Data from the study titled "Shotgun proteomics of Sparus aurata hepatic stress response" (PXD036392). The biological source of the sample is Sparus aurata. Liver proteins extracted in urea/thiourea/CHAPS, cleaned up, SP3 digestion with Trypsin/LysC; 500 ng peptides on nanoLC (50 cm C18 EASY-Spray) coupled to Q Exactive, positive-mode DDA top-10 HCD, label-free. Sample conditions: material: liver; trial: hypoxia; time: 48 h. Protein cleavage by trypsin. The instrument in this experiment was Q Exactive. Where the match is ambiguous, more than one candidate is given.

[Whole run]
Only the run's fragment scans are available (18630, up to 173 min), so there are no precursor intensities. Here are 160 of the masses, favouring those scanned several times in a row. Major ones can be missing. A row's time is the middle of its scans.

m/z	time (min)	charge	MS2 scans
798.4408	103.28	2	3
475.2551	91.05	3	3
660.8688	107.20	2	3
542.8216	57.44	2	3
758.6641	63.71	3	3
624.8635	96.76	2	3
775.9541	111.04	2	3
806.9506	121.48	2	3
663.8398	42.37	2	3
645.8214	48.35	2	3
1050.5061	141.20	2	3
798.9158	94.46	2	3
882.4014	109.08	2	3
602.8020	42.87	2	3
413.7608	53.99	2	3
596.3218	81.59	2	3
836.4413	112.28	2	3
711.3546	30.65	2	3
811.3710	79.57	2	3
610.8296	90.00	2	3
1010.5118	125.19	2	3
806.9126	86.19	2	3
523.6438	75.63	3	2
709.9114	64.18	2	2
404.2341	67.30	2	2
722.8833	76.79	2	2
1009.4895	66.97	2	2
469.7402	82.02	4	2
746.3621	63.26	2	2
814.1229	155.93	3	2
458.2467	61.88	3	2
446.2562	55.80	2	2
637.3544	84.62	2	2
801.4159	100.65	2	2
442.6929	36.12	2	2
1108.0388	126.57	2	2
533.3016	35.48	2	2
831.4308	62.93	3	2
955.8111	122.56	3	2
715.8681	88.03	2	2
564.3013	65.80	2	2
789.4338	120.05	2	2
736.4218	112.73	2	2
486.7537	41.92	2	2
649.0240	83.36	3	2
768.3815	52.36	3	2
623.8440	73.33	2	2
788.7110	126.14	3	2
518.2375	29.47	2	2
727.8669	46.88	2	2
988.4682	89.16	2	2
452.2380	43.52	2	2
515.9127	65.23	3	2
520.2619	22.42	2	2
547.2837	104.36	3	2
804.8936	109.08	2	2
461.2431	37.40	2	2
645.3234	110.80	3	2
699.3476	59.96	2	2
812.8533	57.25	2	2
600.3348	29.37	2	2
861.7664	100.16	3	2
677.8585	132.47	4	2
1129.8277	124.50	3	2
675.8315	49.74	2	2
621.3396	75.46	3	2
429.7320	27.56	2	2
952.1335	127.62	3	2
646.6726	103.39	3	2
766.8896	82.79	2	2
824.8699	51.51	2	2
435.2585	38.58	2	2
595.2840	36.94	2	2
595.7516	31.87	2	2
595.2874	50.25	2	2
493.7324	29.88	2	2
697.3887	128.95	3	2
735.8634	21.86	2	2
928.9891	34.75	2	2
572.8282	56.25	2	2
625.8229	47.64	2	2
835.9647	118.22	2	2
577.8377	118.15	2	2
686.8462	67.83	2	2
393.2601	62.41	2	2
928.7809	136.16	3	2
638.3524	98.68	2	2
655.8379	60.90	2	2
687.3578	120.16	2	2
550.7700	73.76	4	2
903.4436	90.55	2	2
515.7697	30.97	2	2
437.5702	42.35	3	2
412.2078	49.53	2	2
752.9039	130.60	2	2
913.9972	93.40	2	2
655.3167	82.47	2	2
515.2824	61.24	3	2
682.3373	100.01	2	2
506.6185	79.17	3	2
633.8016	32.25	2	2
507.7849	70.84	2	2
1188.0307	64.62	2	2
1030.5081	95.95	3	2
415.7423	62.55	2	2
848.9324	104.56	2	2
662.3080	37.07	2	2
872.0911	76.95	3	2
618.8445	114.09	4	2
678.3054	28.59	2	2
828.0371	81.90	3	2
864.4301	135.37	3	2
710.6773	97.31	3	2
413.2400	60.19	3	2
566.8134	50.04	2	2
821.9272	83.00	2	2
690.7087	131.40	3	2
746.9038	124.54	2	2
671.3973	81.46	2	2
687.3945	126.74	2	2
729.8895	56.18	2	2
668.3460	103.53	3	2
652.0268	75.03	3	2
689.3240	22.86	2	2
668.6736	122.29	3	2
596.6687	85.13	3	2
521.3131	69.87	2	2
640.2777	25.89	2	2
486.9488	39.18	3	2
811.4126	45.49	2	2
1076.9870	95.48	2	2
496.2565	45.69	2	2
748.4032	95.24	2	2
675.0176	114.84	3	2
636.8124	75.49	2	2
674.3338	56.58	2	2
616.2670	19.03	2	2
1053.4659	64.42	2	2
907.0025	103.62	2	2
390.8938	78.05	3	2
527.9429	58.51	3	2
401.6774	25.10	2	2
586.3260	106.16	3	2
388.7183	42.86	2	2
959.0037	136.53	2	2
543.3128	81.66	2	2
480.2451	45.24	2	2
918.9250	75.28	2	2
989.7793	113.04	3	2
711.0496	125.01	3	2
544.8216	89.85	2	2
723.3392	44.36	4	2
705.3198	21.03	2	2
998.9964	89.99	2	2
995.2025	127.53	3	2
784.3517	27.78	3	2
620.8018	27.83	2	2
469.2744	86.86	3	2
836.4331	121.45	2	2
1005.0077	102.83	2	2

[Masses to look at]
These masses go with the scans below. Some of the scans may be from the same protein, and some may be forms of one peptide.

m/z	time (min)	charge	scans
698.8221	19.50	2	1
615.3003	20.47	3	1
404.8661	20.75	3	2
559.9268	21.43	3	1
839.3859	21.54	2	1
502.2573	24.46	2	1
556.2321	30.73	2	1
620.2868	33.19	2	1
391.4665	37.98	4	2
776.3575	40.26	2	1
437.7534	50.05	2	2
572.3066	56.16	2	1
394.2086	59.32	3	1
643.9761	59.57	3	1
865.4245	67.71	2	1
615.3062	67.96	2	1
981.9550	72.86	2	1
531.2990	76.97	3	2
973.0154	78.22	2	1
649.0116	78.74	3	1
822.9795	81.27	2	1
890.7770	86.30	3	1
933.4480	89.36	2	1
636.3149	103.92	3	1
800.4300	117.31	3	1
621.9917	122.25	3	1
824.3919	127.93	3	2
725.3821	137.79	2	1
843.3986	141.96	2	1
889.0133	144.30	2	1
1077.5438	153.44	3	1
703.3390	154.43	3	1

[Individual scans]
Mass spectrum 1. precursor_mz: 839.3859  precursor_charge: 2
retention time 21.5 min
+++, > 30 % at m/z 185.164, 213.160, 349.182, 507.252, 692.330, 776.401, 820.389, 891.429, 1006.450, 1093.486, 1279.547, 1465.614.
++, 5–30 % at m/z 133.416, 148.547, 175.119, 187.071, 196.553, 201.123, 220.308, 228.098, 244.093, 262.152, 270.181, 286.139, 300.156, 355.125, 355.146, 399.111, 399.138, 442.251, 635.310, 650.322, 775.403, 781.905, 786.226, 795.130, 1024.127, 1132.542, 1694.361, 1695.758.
Annotated peaks: 175.12: y1 +R; 262.15: y2 +S; 349.18: y3 +S; 507.25: y5 +SA; 635.31: y6 +Q; 692.33: y7 +G; 820.39: y8 +Q; 891.43: y9 +A; 1006.45: y10 +D; 1093.49: y11 +S; 1279.55: y13 +GE; 1465.61: y15 +GE; 213.16: b2 +LV; 270.18: b3 +G; 185.16: a2; 187.07: int(GE); 244.09: int(GEG); 286.14: int(VGE)
Best hit: LVGEGESDAQGQSASSR [99%]
Protein: Prefoldin subunit 2 (PFDN2, A0A671VI89)

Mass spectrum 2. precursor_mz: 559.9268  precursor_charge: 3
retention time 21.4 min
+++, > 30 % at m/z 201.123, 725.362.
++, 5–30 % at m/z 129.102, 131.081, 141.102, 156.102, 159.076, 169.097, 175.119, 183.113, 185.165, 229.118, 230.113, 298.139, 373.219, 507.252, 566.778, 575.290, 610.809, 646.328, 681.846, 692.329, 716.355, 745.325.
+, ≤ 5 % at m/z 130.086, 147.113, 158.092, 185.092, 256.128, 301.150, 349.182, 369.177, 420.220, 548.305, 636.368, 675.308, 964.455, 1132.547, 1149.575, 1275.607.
Same neutral mass as scan 1, in a different charge state and at about the same time. Shared peaks include that scan's y1, y3, y5 and y7.
Annotated peaks: 175.12: y1 +R; 349.18: y3 +SS; 420.22: y4 +A; 507.25: y5 +S; 692.33: y7 +GQ; 158.09: y1-NH3; 675.31: y7-NH3; 185.17: a2
Best hit: LVGEGESDAQGQSASSR [90%]
Protein: Prefoldin subunit 2 (PFDN2, A0A671VI89)

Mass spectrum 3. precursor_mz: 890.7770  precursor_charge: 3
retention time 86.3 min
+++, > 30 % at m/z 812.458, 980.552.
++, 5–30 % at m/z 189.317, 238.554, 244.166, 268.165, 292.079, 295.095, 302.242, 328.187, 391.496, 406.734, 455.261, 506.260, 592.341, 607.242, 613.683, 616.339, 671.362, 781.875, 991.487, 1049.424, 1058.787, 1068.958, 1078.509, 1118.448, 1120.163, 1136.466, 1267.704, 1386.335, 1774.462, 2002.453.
Annotated peaks: 616.34: y5; 812.46: y7 +PV; 406.73: y7^2; 980.55: y9 +PA; 1267.70: y12 +SSL; 1049.42: b10; 1136.47: b11 +S; 1118.45: b11-H2O; 268.17: int(PVA); 455.26: int(VVQQ); 592.34: int(PAPVVQ)
Best hit: SESETEDTAVSPVASSLPAPVVQQNK [60%]
Protein: Apoptosis-inducing factor 1, mitochondrial (AIFM1, A0A671W916), if the peptide is right

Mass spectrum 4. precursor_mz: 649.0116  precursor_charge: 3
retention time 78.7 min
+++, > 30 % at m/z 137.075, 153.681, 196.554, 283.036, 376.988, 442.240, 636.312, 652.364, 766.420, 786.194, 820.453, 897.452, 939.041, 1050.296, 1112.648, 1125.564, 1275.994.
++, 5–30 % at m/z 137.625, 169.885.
Annotated peaks: 652.36: y5; 820.45: y7 +PA; 766.42: b7; 897.45: b8 +M; 1125.56: b10 +VE
Best hit: VNGRPLEMVEPATLQYK [90%]
Protein: Small ribosomal subunit protein uS9 (RPS16, A0A671XB65)

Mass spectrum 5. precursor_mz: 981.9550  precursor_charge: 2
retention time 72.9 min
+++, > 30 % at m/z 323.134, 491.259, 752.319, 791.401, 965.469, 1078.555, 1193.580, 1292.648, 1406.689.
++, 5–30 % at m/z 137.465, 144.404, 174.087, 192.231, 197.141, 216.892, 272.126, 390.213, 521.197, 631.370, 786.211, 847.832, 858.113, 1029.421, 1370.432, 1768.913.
Annotated peaks: 390.21: y3 +GWK; 491.26: y4 +T; 791.40: y8; 965.47: y10 +SS; 1078.56: y11 +I; 1193.58: y12 +D; 1292.65: y13 +V; 1406.69: y14 +N; 323.13: b3-H2O; 752.32: b7-H2O
Best hit: EPNSENVDISSGSGVTGWK [90%]
Protein: small monomeric GTPase (RAB10, A0A671V9L4)

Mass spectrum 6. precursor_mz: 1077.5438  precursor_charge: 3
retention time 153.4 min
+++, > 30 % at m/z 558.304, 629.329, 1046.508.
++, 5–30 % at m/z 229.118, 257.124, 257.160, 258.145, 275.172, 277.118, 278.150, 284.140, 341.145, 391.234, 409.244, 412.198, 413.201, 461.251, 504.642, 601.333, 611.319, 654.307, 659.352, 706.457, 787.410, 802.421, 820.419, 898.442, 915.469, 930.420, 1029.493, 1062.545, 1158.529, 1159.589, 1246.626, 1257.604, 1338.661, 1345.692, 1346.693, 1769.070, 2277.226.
Annotated peaks: 275.17: y2 +QK; 461.25: y3 +W; 558.30: y4 +P; 659.35: y5 +T; 787.41: y6 +Q; 915.47: y7 +Q; 1046.51: y8 +M; 1159.59: y9 +L; 1246.63: y10 +S; 1345.69: y11 +V; 629.33: b6; 257.16: y2-H2O; 258.15: y2-NH3; 611.32: b6-H2O; 601.33: a6; 229.12: int(EV); 257.12: int(QQ); 277.12: int(EF); 284.14: int(PW); 341.15: int(PGDA); 409.24: int(PPTI); 412.20: int(PWQ); 1346.69: y11 isotope
Best hit: GYPPTIPGDAALEFEVEVVSLMQQTPWQK [90%]
Protein: peptidylprolyl isomerase (fkbp11, A0A671X563)

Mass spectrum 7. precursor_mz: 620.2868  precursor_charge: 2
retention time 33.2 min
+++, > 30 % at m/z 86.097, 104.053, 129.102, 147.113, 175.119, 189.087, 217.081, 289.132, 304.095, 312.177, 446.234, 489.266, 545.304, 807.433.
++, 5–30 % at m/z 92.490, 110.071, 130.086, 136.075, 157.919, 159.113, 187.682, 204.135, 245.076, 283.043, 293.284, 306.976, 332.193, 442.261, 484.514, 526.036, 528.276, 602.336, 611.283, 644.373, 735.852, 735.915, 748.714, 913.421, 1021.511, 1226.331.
Annotated peaks: 147.11: y1 +K; 332.19: y3 +GQ; 446.23: y4 +N; 545.30: y5 +V; 644.37: y6 +V; 807.43: y7 +Y; 304.10: b3 +MGD; 129.10: y1-H2O; 130.09: y1-NH3; 528.28: y5-NH3; 611.28: precursor-H2O^2; 104.05: immonium M; 136.08: immonium Y
Best hit: MGDEYVVNGQK [99%]
Protein: Medium-chain specific acyl-CoA dehydrogenase, mitochondrial (ACADM, A0A671WIF2)

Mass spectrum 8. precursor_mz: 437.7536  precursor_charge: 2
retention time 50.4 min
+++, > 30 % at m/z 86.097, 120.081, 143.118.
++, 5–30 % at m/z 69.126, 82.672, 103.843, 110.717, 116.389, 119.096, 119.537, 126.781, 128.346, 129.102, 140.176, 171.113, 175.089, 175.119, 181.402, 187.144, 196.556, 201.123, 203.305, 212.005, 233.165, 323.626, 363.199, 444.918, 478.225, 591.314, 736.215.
Annotated peaks: 175.12: y1 +R; 363.20: y3 +TS; 478.23: y4 +D; 591.31: y5 +L; 171.11: b2 +GI; 143.12: a2; 86.10: immonium L/I
Best hit: GILLDTSR [99%]
Protein: Beta-hexosaminidase (HEXB, A0A671W3X0)

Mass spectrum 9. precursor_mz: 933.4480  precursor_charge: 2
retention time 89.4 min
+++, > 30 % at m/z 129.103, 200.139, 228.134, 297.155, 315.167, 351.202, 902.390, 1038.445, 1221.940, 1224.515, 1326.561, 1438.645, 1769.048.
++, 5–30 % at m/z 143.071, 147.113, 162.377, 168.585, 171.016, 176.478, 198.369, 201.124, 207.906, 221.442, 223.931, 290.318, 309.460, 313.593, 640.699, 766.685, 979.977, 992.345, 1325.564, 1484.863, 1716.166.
Annotated peaks: 147.11: y1 +K; 351.20: y3 +FG; 1038.45: y8; 1224.52: y10 +GE; 1325.56: y11 +T; 1438.65: y12 +L; 228.13: b2 +NI; 315.17: b3 +S; 129.10: y1-H2O; 297.16: b3-H2O; 200.14: a2; 201.12: int(IS)
Best hit: NISLLTGEHYEEEFGK [99%]
Protein: glutathione transferase (gstt1b, A0A671UWT7)

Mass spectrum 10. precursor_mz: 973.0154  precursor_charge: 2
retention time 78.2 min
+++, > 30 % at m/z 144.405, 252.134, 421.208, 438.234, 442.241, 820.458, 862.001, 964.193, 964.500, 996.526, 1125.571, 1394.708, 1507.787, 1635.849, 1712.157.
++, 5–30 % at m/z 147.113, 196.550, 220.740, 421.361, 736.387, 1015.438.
Annotated peaks: 147.11: y1 +K; 438.23: y3 +QY; 820.46: y7; 996.53: b9; 1125.57: b10 +E; 1394.71: b13 +PAT; 1507.79: b14 +L; 1635.85: b15 +Q; 421.21: y3-NH3; 964.50: precursor-NH3^2
Best hit: VNGRPLEMVEPATLQYK [90%]
Protein: Small ribosomal subunit protein uS9 (RPS16, A0A671XB65)

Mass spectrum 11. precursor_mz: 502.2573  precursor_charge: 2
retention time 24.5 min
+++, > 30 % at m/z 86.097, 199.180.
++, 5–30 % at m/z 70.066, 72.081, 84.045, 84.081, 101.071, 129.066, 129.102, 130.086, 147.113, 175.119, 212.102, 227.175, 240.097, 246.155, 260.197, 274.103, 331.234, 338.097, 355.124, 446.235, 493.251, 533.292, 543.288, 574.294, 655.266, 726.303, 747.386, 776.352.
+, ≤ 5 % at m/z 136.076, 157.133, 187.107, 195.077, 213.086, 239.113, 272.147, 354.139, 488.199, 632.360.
Annotated peaks: 147.11: y1 +K; 260.20: y2 +I; 331.23: y3 +A; 533.29: y5 +SD; 632.36: y6 +V; 747.39: y7 +D; 129.10: y1-H2O; 130.09: y1-NH3; 239.11: b2-H2O; 240.10: b2-NH3; 354.14: b3-H2O; 355.12: b3-NH3; 655.27: b6-H2O; 726.30: b7-H2O; 101.07: a1; 493.25: precursor-H2O^2; 187.11: int(VS); 274.10: int(SDA); 72.08: immonium V; 84.05: immonium Q-NH3; 84.08: immonium K-NH3; 86.10: immonium L/I
Best hit: QQDVSDAIK [99%]
Protein: Aldehyde dehydrogenase (aldh3a2b, A0A671W9Z7)

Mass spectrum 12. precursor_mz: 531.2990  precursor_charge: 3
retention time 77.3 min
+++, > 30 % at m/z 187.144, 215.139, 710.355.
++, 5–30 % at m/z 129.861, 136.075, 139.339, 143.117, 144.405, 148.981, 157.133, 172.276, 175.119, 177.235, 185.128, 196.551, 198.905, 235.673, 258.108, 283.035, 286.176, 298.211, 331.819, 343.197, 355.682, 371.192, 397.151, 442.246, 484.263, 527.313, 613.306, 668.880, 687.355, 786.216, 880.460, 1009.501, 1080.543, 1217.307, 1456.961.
Annotated peaks: 175.12: y1 +R; 484.26: y4 +AHT; 613.31: y5 +E; 710.36: y6 +P; 355.68: y6^2; 880.46: y8 +GI; 1009.50: y9 +E; 1080.54: y10 +A; 215.14: b2 +TI; 286.18: b3 +A; 187.14: a2; 157.13: int(IA-CO); 185.13: int(IA); 258.11: int(AEG); 298.21: int(IAI); 371.19: int(IAEG)
Best hit: TIAIIAEGIPEAHTR [99%]
Protein: ATP-citrate synthase (ACLY, A0A671XM43)

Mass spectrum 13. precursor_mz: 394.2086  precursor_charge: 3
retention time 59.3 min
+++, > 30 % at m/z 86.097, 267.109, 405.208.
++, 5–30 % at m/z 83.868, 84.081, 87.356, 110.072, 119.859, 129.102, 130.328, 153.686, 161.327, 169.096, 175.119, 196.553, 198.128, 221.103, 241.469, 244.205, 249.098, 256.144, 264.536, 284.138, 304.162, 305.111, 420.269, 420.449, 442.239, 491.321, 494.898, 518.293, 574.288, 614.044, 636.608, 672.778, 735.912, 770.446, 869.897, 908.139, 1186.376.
Annotated peaks: 175.12: y1 +R; 304.16: y2 +E; 405.21: y3 +T; 518.29: y4 +L; 267.11: b2 +EH; 249.10: b2-H2O; 256.14: int(PW-CO); 284.14: int(PW); 86.10: immonium L/I; 110.07: immonium H
Best hit: EHPWLLTER [99%]
Protein: ATP-citrate synthase (ACLY, A0A671XM43)

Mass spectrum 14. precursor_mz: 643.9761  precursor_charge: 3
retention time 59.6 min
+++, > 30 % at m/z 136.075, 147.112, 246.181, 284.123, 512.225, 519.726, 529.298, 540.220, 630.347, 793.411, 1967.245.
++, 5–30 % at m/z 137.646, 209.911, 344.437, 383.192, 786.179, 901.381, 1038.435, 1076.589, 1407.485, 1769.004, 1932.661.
Annotated peaks: 147.11: y1 +K; 246.18: y2 +V; 529.30: y5 +PAD; 630.35: y6 +T; 793.41: y7 +Y; 540.22: b5; 901.38: b8 +PYT; 1038.44: b9 +H; 519.73: b9^2; 512.23: a5; 284.12: int(PAD); 383.19: int(PADV); 136.08: immonium Y
Best hit: (-17.03)-QGAYHPYTHVYTPADVK [99%]
Protein: Beta-hexosaminidase (HEXB, A0A671W3X0)

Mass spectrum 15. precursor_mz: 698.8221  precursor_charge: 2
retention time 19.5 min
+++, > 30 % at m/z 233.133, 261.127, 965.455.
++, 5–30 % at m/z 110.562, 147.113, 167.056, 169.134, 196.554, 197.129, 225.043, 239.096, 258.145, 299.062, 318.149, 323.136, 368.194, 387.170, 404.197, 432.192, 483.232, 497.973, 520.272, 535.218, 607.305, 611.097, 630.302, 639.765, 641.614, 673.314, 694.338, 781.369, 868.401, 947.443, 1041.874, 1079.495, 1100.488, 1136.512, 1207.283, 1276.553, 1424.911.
Annotated peaks: 147.11: y1 +K; 520.27: y5; 607.31: y6 +S; 694.34: y7 +S; 781.37: y8 +S; 868.40: y9 +S; 965.46: y10 +P; 483.23: y10^2; 1079.50: y11 +N; 1136.51: y12 +G; 261.13: b2 +M(+15.99)L; 318.15: b3 +G; 432.19: b4 +N; 258.15: y2-NH3; 947.44: y10-H2O; 197.13: b2-CH4SO; 368.19: b4-CH4SO; 233.13: a2; 404.20: a4
Best hit: M(+15.99)LGNPSSSSGSTQK [99%]
Protein: peptidylprolyl isomerase (FKBP8, A0A671WQ50)

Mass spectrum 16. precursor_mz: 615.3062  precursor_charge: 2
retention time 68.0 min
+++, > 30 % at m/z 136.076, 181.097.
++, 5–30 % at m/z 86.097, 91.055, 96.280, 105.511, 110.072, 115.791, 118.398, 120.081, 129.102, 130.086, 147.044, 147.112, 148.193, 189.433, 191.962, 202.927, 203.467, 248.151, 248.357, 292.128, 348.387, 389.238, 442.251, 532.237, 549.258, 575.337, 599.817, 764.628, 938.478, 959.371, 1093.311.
Annotated peaks: 147.11: y1 +K; 389.24: y3 +IE; 575.34: y5 +SV; 938.48: y8 +DTF; 292.13: b2 +YQ; 129.10: y1-H2O; 130.09: y1-NH3; 86.10: immonium L/I; 120.08: immonium F; 136.08: immonium Y
Best hit: YQDTFSVIEK [90%]
Protein: Delta(3,5)-Delta(2,4)-dienoyl-CoA isomerase, mitochondrial (ECH1, A0A671US24)

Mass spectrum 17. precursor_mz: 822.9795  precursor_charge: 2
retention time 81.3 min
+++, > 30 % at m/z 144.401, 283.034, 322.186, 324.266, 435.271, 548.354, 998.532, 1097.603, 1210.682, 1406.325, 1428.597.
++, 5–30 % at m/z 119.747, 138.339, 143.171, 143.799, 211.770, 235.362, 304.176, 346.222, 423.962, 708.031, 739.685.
Annotated peaks: 998.53: y10; 1097.60: y11 +V; 1210.68: y12 +L; 322.19: b3 +ALH; 435.27: b4 +I; 548.35: b5 +L; 304.18: b3-H2O
Best hit: ALHILVNNAAVSGLPR [90%]
Protein: Zgc:64106 (zgc:64106, A0A671U413)

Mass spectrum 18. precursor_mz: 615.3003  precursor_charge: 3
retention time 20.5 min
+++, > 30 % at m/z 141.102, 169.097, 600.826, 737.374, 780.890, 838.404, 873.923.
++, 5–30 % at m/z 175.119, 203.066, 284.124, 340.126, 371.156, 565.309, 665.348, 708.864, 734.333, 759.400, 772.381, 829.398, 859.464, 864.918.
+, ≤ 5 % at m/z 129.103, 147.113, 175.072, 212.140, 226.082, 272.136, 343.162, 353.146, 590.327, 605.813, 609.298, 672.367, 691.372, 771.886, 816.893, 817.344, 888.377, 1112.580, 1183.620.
Annotated peaks: 175.12: y1 +R; 590.33: y5; 691.37: y6 +T; 859.46: y8 +PA; 565.31: y11^2 +GGR; 600.83: y12^2 +A; 665.35: y13^2 +E; 708.86: y14^2 +S; 737.37: y15^2 +G; 780.89: y16^2 +S; 838.40: y17^2 +D; 873.92: y18^2 +A; 169.10: b2 +PA; 284.12: b3 +D; 371.16: b4 +S; 272.14: y2-NH3; 1112.58: y11-NH3; 1183.62: y12-NH3; 771.89: y16-H2O^2; 772.38: y16-NH3^2; 829.40: y17-H2O^2; 864.92: y18-H2O^2; 353.15: b4-H2O; 141.10: a2; 343.16: a4; 609.30: precursor-H2O^3; 175.07: int(DS-CO); 203.07: int(DS)
Best hit: PADSGSEAGGRPATSTLNR [99%]
Protein: Eukaryotic translation initiation factor 4 gamma 1 (EIF4G1, A0A671XZG8)

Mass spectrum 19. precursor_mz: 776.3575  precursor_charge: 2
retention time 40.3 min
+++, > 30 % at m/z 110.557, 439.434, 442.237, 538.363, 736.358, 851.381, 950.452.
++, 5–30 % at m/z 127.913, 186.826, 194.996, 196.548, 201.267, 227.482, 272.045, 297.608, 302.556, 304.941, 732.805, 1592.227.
Annotated peaks: 736.36: y7; 851.38: y8 +D; 950.45: y9 +V
Best hit: EMNNIVDASQSSTR [60%]
Protein: Cingulin like 1 (CGNL1, A0A671YK15), if the peptide is right

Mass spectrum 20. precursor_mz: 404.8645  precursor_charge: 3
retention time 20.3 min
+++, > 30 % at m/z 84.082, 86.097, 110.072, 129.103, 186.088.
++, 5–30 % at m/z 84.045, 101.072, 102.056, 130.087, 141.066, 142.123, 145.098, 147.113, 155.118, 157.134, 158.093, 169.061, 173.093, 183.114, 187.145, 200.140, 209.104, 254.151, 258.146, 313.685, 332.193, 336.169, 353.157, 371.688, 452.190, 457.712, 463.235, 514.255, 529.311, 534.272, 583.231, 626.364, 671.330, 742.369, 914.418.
Annotated peaks: 147.11: y1 +K; 332.19: y3 +GQ; 463.24: y4 +M; 534.27: y5 +A; 671.33: y6 +H; 336.17: y6^2; 742.37: y7 +A; 371.69: y7^2; 914.42: y9 +GD; 457.71: y9^2; 514.26: y10^2 +I; 186.09: b2 +AN; 129.10: y1-H2O; 130.09: y1-NH3; 258.15: y2-NH3; 169.06: b2-NH3; 158.09: a2; 209.10: int(AH); 84.05: immonium Q-NH3; 84.08: immonium K-NH3; 86.10: immonium L/I; 101.07: immonium Q; 110.07: immonium H
Best hit: ANIGDAHAMGQK [99%]
Protein: alanine transaminase (B6A7X7)

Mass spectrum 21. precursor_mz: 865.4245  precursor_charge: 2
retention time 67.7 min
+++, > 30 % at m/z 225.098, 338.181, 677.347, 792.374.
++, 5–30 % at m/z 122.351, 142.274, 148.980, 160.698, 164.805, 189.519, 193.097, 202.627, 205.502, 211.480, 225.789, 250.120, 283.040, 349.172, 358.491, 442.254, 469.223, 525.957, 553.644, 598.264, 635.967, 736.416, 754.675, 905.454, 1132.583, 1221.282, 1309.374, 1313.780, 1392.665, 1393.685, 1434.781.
Annotated peaks: 349.17: y3 +SDK; 677.35: y7; 792.37: y8 +N(+0.98); 905.45: y9 +L; 1132.58: y11 +VQ; 1392.67: y13 +ME; 225.10: b2 +SH; 338.18: b3 +L; 469.22: b4 +M; 598.26: b5 +E
Best hit: SHLMEVQLN(+0.98)GGTISDK [99%]
Protein: Large ribosomal subunit protein uL3 (RPL3, A0A671X145)

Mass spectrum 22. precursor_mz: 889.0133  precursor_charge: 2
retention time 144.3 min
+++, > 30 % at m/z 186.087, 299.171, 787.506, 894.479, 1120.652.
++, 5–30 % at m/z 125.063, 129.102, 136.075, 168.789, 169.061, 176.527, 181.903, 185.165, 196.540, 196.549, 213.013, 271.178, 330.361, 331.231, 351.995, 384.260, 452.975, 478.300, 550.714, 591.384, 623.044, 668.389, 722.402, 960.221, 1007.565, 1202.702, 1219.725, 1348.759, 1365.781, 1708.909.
Annotated peaks: 331.23: y3 +AIK; 478.30: y4 +F; 591.38: y5 +L; 787.51: y7 +PV; 1202.70: y11; 1365.78: y12 +Y; 186.09: b2 +AN; 299.17: b3 +L; 129.10: y1-H2O; 1348.76: y12-NH3; 169.06: b2-NH3; 271.18: a3; 136.08: immonium Y
Best hit: ANLIYNTSLPVLFAIK [99%]
Protein: Sulfide:quinone oxidoreductase, mitochondrial (SQOR, A0A671WFM8)

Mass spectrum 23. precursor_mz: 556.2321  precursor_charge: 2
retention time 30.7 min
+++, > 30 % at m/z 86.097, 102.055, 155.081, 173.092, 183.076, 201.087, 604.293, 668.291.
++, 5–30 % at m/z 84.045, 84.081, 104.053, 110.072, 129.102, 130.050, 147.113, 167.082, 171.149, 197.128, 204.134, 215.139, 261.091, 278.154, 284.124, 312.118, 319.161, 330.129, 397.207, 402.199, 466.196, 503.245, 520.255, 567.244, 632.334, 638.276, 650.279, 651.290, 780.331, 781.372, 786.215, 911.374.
Annotated peaks: 147.11: y1 +K; 278.15: y2 +M; 520.26: y4 +NQ; 651.29: y5 +M; 780.33: y6 +E; 911.37: y7 +M; 201.09: b2 +AE; 129.10: y1-H2O; 183.08: b2-H2O; 173.09: a2; 84.05: immonium E-H2O; 84.08: immonium K-NH3; 102.06: immonium E; 104.05: immonium M
Best hit: AEMEMNQMK [99%]
Protein: Carboxypeptidase A4 (CPA2, A0A671TW43)

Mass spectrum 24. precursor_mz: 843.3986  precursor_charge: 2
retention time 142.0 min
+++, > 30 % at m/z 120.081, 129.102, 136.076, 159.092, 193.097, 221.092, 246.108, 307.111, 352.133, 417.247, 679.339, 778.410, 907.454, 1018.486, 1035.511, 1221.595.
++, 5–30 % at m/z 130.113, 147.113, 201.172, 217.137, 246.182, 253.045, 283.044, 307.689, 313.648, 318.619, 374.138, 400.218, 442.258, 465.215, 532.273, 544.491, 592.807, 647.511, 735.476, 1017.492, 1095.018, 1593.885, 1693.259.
Annotated peaks: 147.11: y1 +K; 246.18: y2 +V; 417.25: y4 +NG; 532.27: y5 +D; 679.34: y6 +F; 778.41: y7 +V; 907.45: y8 +E; 1035.51: y9 +Q; 1221.60: y10 +W; 221.09: b2 +GY; 352.13: b3 +M; 465.22: b4 +I; 129.10: y1-H2O; 400.22: y4-NH3; 1017.49: y9-H2O; 1018.49: y9-NH3; 193.10: a2; 120.08: immonium F; 136.08: immonium Y; 159.09: immonium W
Best hit: GYMIWQEVFDNGVK [90%]
Protein: Beta-hexosaminidase (HEXB, A0A671W3X0)

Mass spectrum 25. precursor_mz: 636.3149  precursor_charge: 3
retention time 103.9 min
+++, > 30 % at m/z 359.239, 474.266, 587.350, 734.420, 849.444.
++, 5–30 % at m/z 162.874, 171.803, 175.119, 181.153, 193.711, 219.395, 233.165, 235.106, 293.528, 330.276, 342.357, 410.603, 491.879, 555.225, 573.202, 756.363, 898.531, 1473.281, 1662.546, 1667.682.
Annotated peaks: 175.12: y1 +R; 359.24: y3 +AI; 474.27: y4 +D; 587.35: y5 +L; 734.42: y6 +F; 849.44: y7 +D; 756.36: b6
Best hit: LNEHYVNTSDFLDAIR [90%]
Protein: isocitrate dehydrogenase (NADP(+)) (IDH2, A0A671WT70)

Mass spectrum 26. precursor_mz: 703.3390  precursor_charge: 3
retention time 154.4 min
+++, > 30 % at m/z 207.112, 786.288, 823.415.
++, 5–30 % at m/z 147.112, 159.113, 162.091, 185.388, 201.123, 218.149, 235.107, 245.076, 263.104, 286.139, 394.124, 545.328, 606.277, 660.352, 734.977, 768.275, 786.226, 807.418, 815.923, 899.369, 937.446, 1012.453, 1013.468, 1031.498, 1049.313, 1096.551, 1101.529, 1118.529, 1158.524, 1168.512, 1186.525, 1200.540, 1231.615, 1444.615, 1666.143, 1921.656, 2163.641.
Annotated peaks: 147.11: y1 +K; 218.15: y2 +A; 159.11: y3^2 +V; 545.33: y5 +DL; 660.35: y6 +D; 823.42: y7 +Y; 1096.55: y10 +SSV; 937.45: y17^2; 235.11: b2 +SF; 786.29: b7; 899.37: b8 +I; 1012.45: b9 +I; 1186.53: b11 +SS; 201.12: y2-NH3; 768.28: b7-H2O; 1168.51: b11-H2O; 207.11: a2; 1158.52: a11; 286.14: int(LGD); 394.12: int(YDD)
Best hit: SFDELGDIISSVYDDLVAK with a sodium ion in place of a proton (+21.982 Da); the site is not settled [90%]
Protein: ATP-citrate synthase (ACLY, A0A671XM43)

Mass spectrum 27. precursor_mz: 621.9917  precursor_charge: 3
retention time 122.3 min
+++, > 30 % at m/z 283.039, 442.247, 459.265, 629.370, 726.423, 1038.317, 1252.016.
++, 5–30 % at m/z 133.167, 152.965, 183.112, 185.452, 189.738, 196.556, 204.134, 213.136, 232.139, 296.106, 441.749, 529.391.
Annotated peaks: 232.14: y2 +GR; 459.27: y4 +QV; 629.37: y6 +GI; 726.42: y7 +P; 442.25: y4-NH3
Best hit: AFTGFIVDADTPGIQVGR [60%]
Protein: Medium-chain specific acyl-CoA dehydrogenase, mitochondrial (ACADM, A0A671WIF2), if the peptide is right

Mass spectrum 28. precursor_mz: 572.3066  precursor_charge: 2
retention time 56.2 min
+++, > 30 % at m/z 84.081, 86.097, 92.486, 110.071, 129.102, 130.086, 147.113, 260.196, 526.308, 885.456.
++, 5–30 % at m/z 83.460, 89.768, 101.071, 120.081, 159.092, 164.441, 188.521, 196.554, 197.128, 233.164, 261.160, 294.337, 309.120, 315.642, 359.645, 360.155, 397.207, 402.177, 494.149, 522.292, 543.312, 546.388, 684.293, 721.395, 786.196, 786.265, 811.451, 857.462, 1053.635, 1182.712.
Annotated peaks: none
Best hit: no confident match

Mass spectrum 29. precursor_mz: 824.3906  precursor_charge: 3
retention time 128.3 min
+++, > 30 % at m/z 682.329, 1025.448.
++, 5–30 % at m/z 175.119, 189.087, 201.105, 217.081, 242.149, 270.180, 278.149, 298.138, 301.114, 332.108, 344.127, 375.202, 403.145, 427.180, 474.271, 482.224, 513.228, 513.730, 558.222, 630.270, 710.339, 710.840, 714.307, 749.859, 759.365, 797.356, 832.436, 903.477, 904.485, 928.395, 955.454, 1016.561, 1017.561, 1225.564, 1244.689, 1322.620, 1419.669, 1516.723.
Annotated peaks: 175.12: y1 +R; 682.33: y5; 797.36: y6 +D; 928.40: y7 +M; 1025.45: y8 +P; 513.23: y8^2; 1225.56: y10 +TV; 1322.62: y11 +P; 1419.67: y12 +P; 710.34: y12^2; 1516.72: y13 +P; 270.18: b3 +GVI; 955.45: b9; 749.86: y13-H2O^2; 242.15: int(IQ); 298.14: int(PAE); 344.13: int(PMD); 427.18: int(PAEE); 558.22: int(PAEEM); 710.84: y12^2 isotope
Best hit: GVIQPAEEMPPPTVPMDYSWAR [90%]
Protein: ATP-citrate synthase (ACLY, A0A671XM43)

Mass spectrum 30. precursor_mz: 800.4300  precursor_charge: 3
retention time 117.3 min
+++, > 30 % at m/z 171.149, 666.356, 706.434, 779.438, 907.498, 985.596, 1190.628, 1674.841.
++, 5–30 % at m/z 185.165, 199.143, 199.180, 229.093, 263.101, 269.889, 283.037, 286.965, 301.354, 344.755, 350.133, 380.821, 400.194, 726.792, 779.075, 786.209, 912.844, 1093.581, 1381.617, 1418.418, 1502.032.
Annotated peaks: 666.36: y5; 779.44: y6 +I; 907.50: y7 +Q; 1093.58: y8 +W; 1190.63: y9 +P; 1674.84: y13; 199.14: b2 +VV; 171.15: a2; 229.09: int(GGN)
Best hit: VVGGNVAKPNSWPWQISLQYR [90%]
Protein: pancreatic elastase (CELA1, A0A671UH98)

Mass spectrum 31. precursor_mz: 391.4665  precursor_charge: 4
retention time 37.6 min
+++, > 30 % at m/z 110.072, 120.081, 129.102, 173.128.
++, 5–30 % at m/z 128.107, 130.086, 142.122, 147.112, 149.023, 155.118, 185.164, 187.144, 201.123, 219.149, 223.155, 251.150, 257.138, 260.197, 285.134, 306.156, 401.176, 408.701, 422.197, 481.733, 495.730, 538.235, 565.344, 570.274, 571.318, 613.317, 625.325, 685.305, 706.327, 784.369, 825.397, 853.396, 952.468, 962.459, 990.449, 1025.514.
Annotated peaks: 147.11: y1 +K; 260.20: y2 +L; 187.14: y3^2 +L; 990.45: b9; 129.10: y1-H2O; 130.09: y1-NH3; 962.46: a9
Best hit: SETASVWQTISLLK [70%]
Protein: Assembly factor for spindle microtubules (ASPM, A0A671VSN3), if the peptide is right

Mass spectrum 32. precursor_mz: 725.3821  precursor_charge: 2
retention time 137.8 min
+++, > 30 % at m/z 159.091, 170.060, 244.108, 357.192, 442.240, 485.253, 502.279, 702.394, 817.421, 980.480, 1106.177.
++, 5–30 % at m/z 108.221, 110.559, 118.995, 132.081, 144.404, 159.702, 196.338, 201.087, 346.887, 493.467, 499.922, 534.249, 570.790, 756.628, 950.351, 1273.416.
Annotated peaks: 502.28: y4; 702.39: y6 +SI; 817.42: y7 +D; 980.48: y8 +Y; 244.11: b2 +WG; 357.19: b3 +L; 485.25: y4-NH3; 159.09: immonium W
Best hit: WGLIYDSIPMVR [99%]
Protein: Cytochrome P450, family 2, subfamily X, polypeptide 9 (LOC115586055, A0A671VJ39)

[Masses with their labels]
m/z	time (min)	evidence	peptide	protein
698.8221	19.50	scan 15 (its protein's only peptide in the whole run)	M(+15.99)LGNPSSSSGSTQK	FKBP8 (rests on one peptide)
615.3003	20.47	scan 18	PADSGSEAGGRPATSTLNR	EIF4G1
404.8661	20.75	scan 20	ANIGDAHAMGQK	alanine transaminase (B6A7X7)
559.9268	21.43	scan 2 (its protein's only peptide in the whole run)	LVGEGESDAQGQSASSR	PFDN2 (rests on one peptide)
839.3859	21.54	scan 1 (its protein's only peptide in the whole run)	LVGEGESDAQGQSASSR	PFDN2 (rests on one peptide)
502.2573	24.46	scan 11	QQDVSDAIK	aldh3a2b
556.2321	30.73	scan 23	AEMEMNQMK	CPA2
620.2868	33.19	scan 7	MGDEYVVNGQK	ACADM
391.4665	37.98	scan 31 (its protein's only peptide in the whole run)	SETASVWQTISLLK (uncertain)	ASPM, if the peptide is right (rests on one peptide)
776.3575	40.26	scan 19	EMNNIVDASQSSTR (uncertain)	CGNL1, if the peptide is right
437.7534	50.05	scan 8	GILLDTSR	HEXB
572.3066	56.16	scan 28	unlabelled	-
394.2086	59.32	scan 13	EHPWLLTER	ACLY
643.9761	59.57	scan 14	(-17.03)-QGAYHPYTHVYTPADVK	HEXB
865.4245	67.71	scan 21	SHLMEVQLN(+0.98)GGTISDK	RPL3
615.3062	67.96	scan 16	YQDTFSVIEK	ECH1
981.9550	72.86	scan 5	EPNSENVDISSGSGVTGWK	RAB10
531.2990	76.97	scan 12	TIAIIAEGIPEAHTR	ACLY
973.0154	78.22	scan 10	VNGRPLEMVEPATLQYK	RPS16
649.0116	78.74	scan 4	VNGRPLEMVEPATLQYK	RPS16
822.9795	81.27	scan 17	ALHILVNNAAVSGLPR	Zgc:64106 (A0A671U413)
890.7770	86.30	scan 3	SESETEDTAVSPVASSLPAPVVQQNK (uncertain)	AIFM1, if the peptide is right
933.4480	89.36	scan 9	NISLLTGEHYEEEFGK	gstt1b
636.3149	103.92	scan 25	LNEHYVNTSDFLDAIR	IDH2
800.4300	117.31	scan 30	VVGGNVAKPNSWPWQISLQYR	CELA1
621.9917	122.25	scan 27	AFTGFIVDADTPGIQVGR (uncertain)	ACADM, if the peptide is right
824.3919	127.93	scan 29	GVIQPAEEMPPPTVPMDYSWAR	ACLY
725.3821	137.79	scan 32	WGLIYDSIPMVR	Cytochrome P450, family 2, subfamily X, polypeptide 9 (A0A671VJ39)
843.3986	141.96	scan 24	GYMIWQEVFDNGVK	HEXB
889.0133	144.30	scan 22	ANLIYNTSLPVLFAIK	SQOR
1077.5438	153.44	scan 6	GYPPTIPGDAALEFEVEVVSLMQQTPWQK	fkbp11
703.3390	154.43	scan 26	SFDELGDIISSVYDDLVAK with a sodium ion in place of a proton (+21.982 Da) (unlocalised)	ACLY

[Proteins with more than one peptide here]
- Scans 8, 14 and 24: 3 peptides of Beta-hexosaminidase (HEXB, A0A671W3X0). These scans cover residues 199-206, 252-268 and 397-410 of its 556 residues.
- Scans 12, 13, 26 and 29: 4 peptides of ATP-citrate synthase (ACLY, A0A671XM43). These scans cover residues 46-54, 595-609 and 791-831 of its 1103 residues.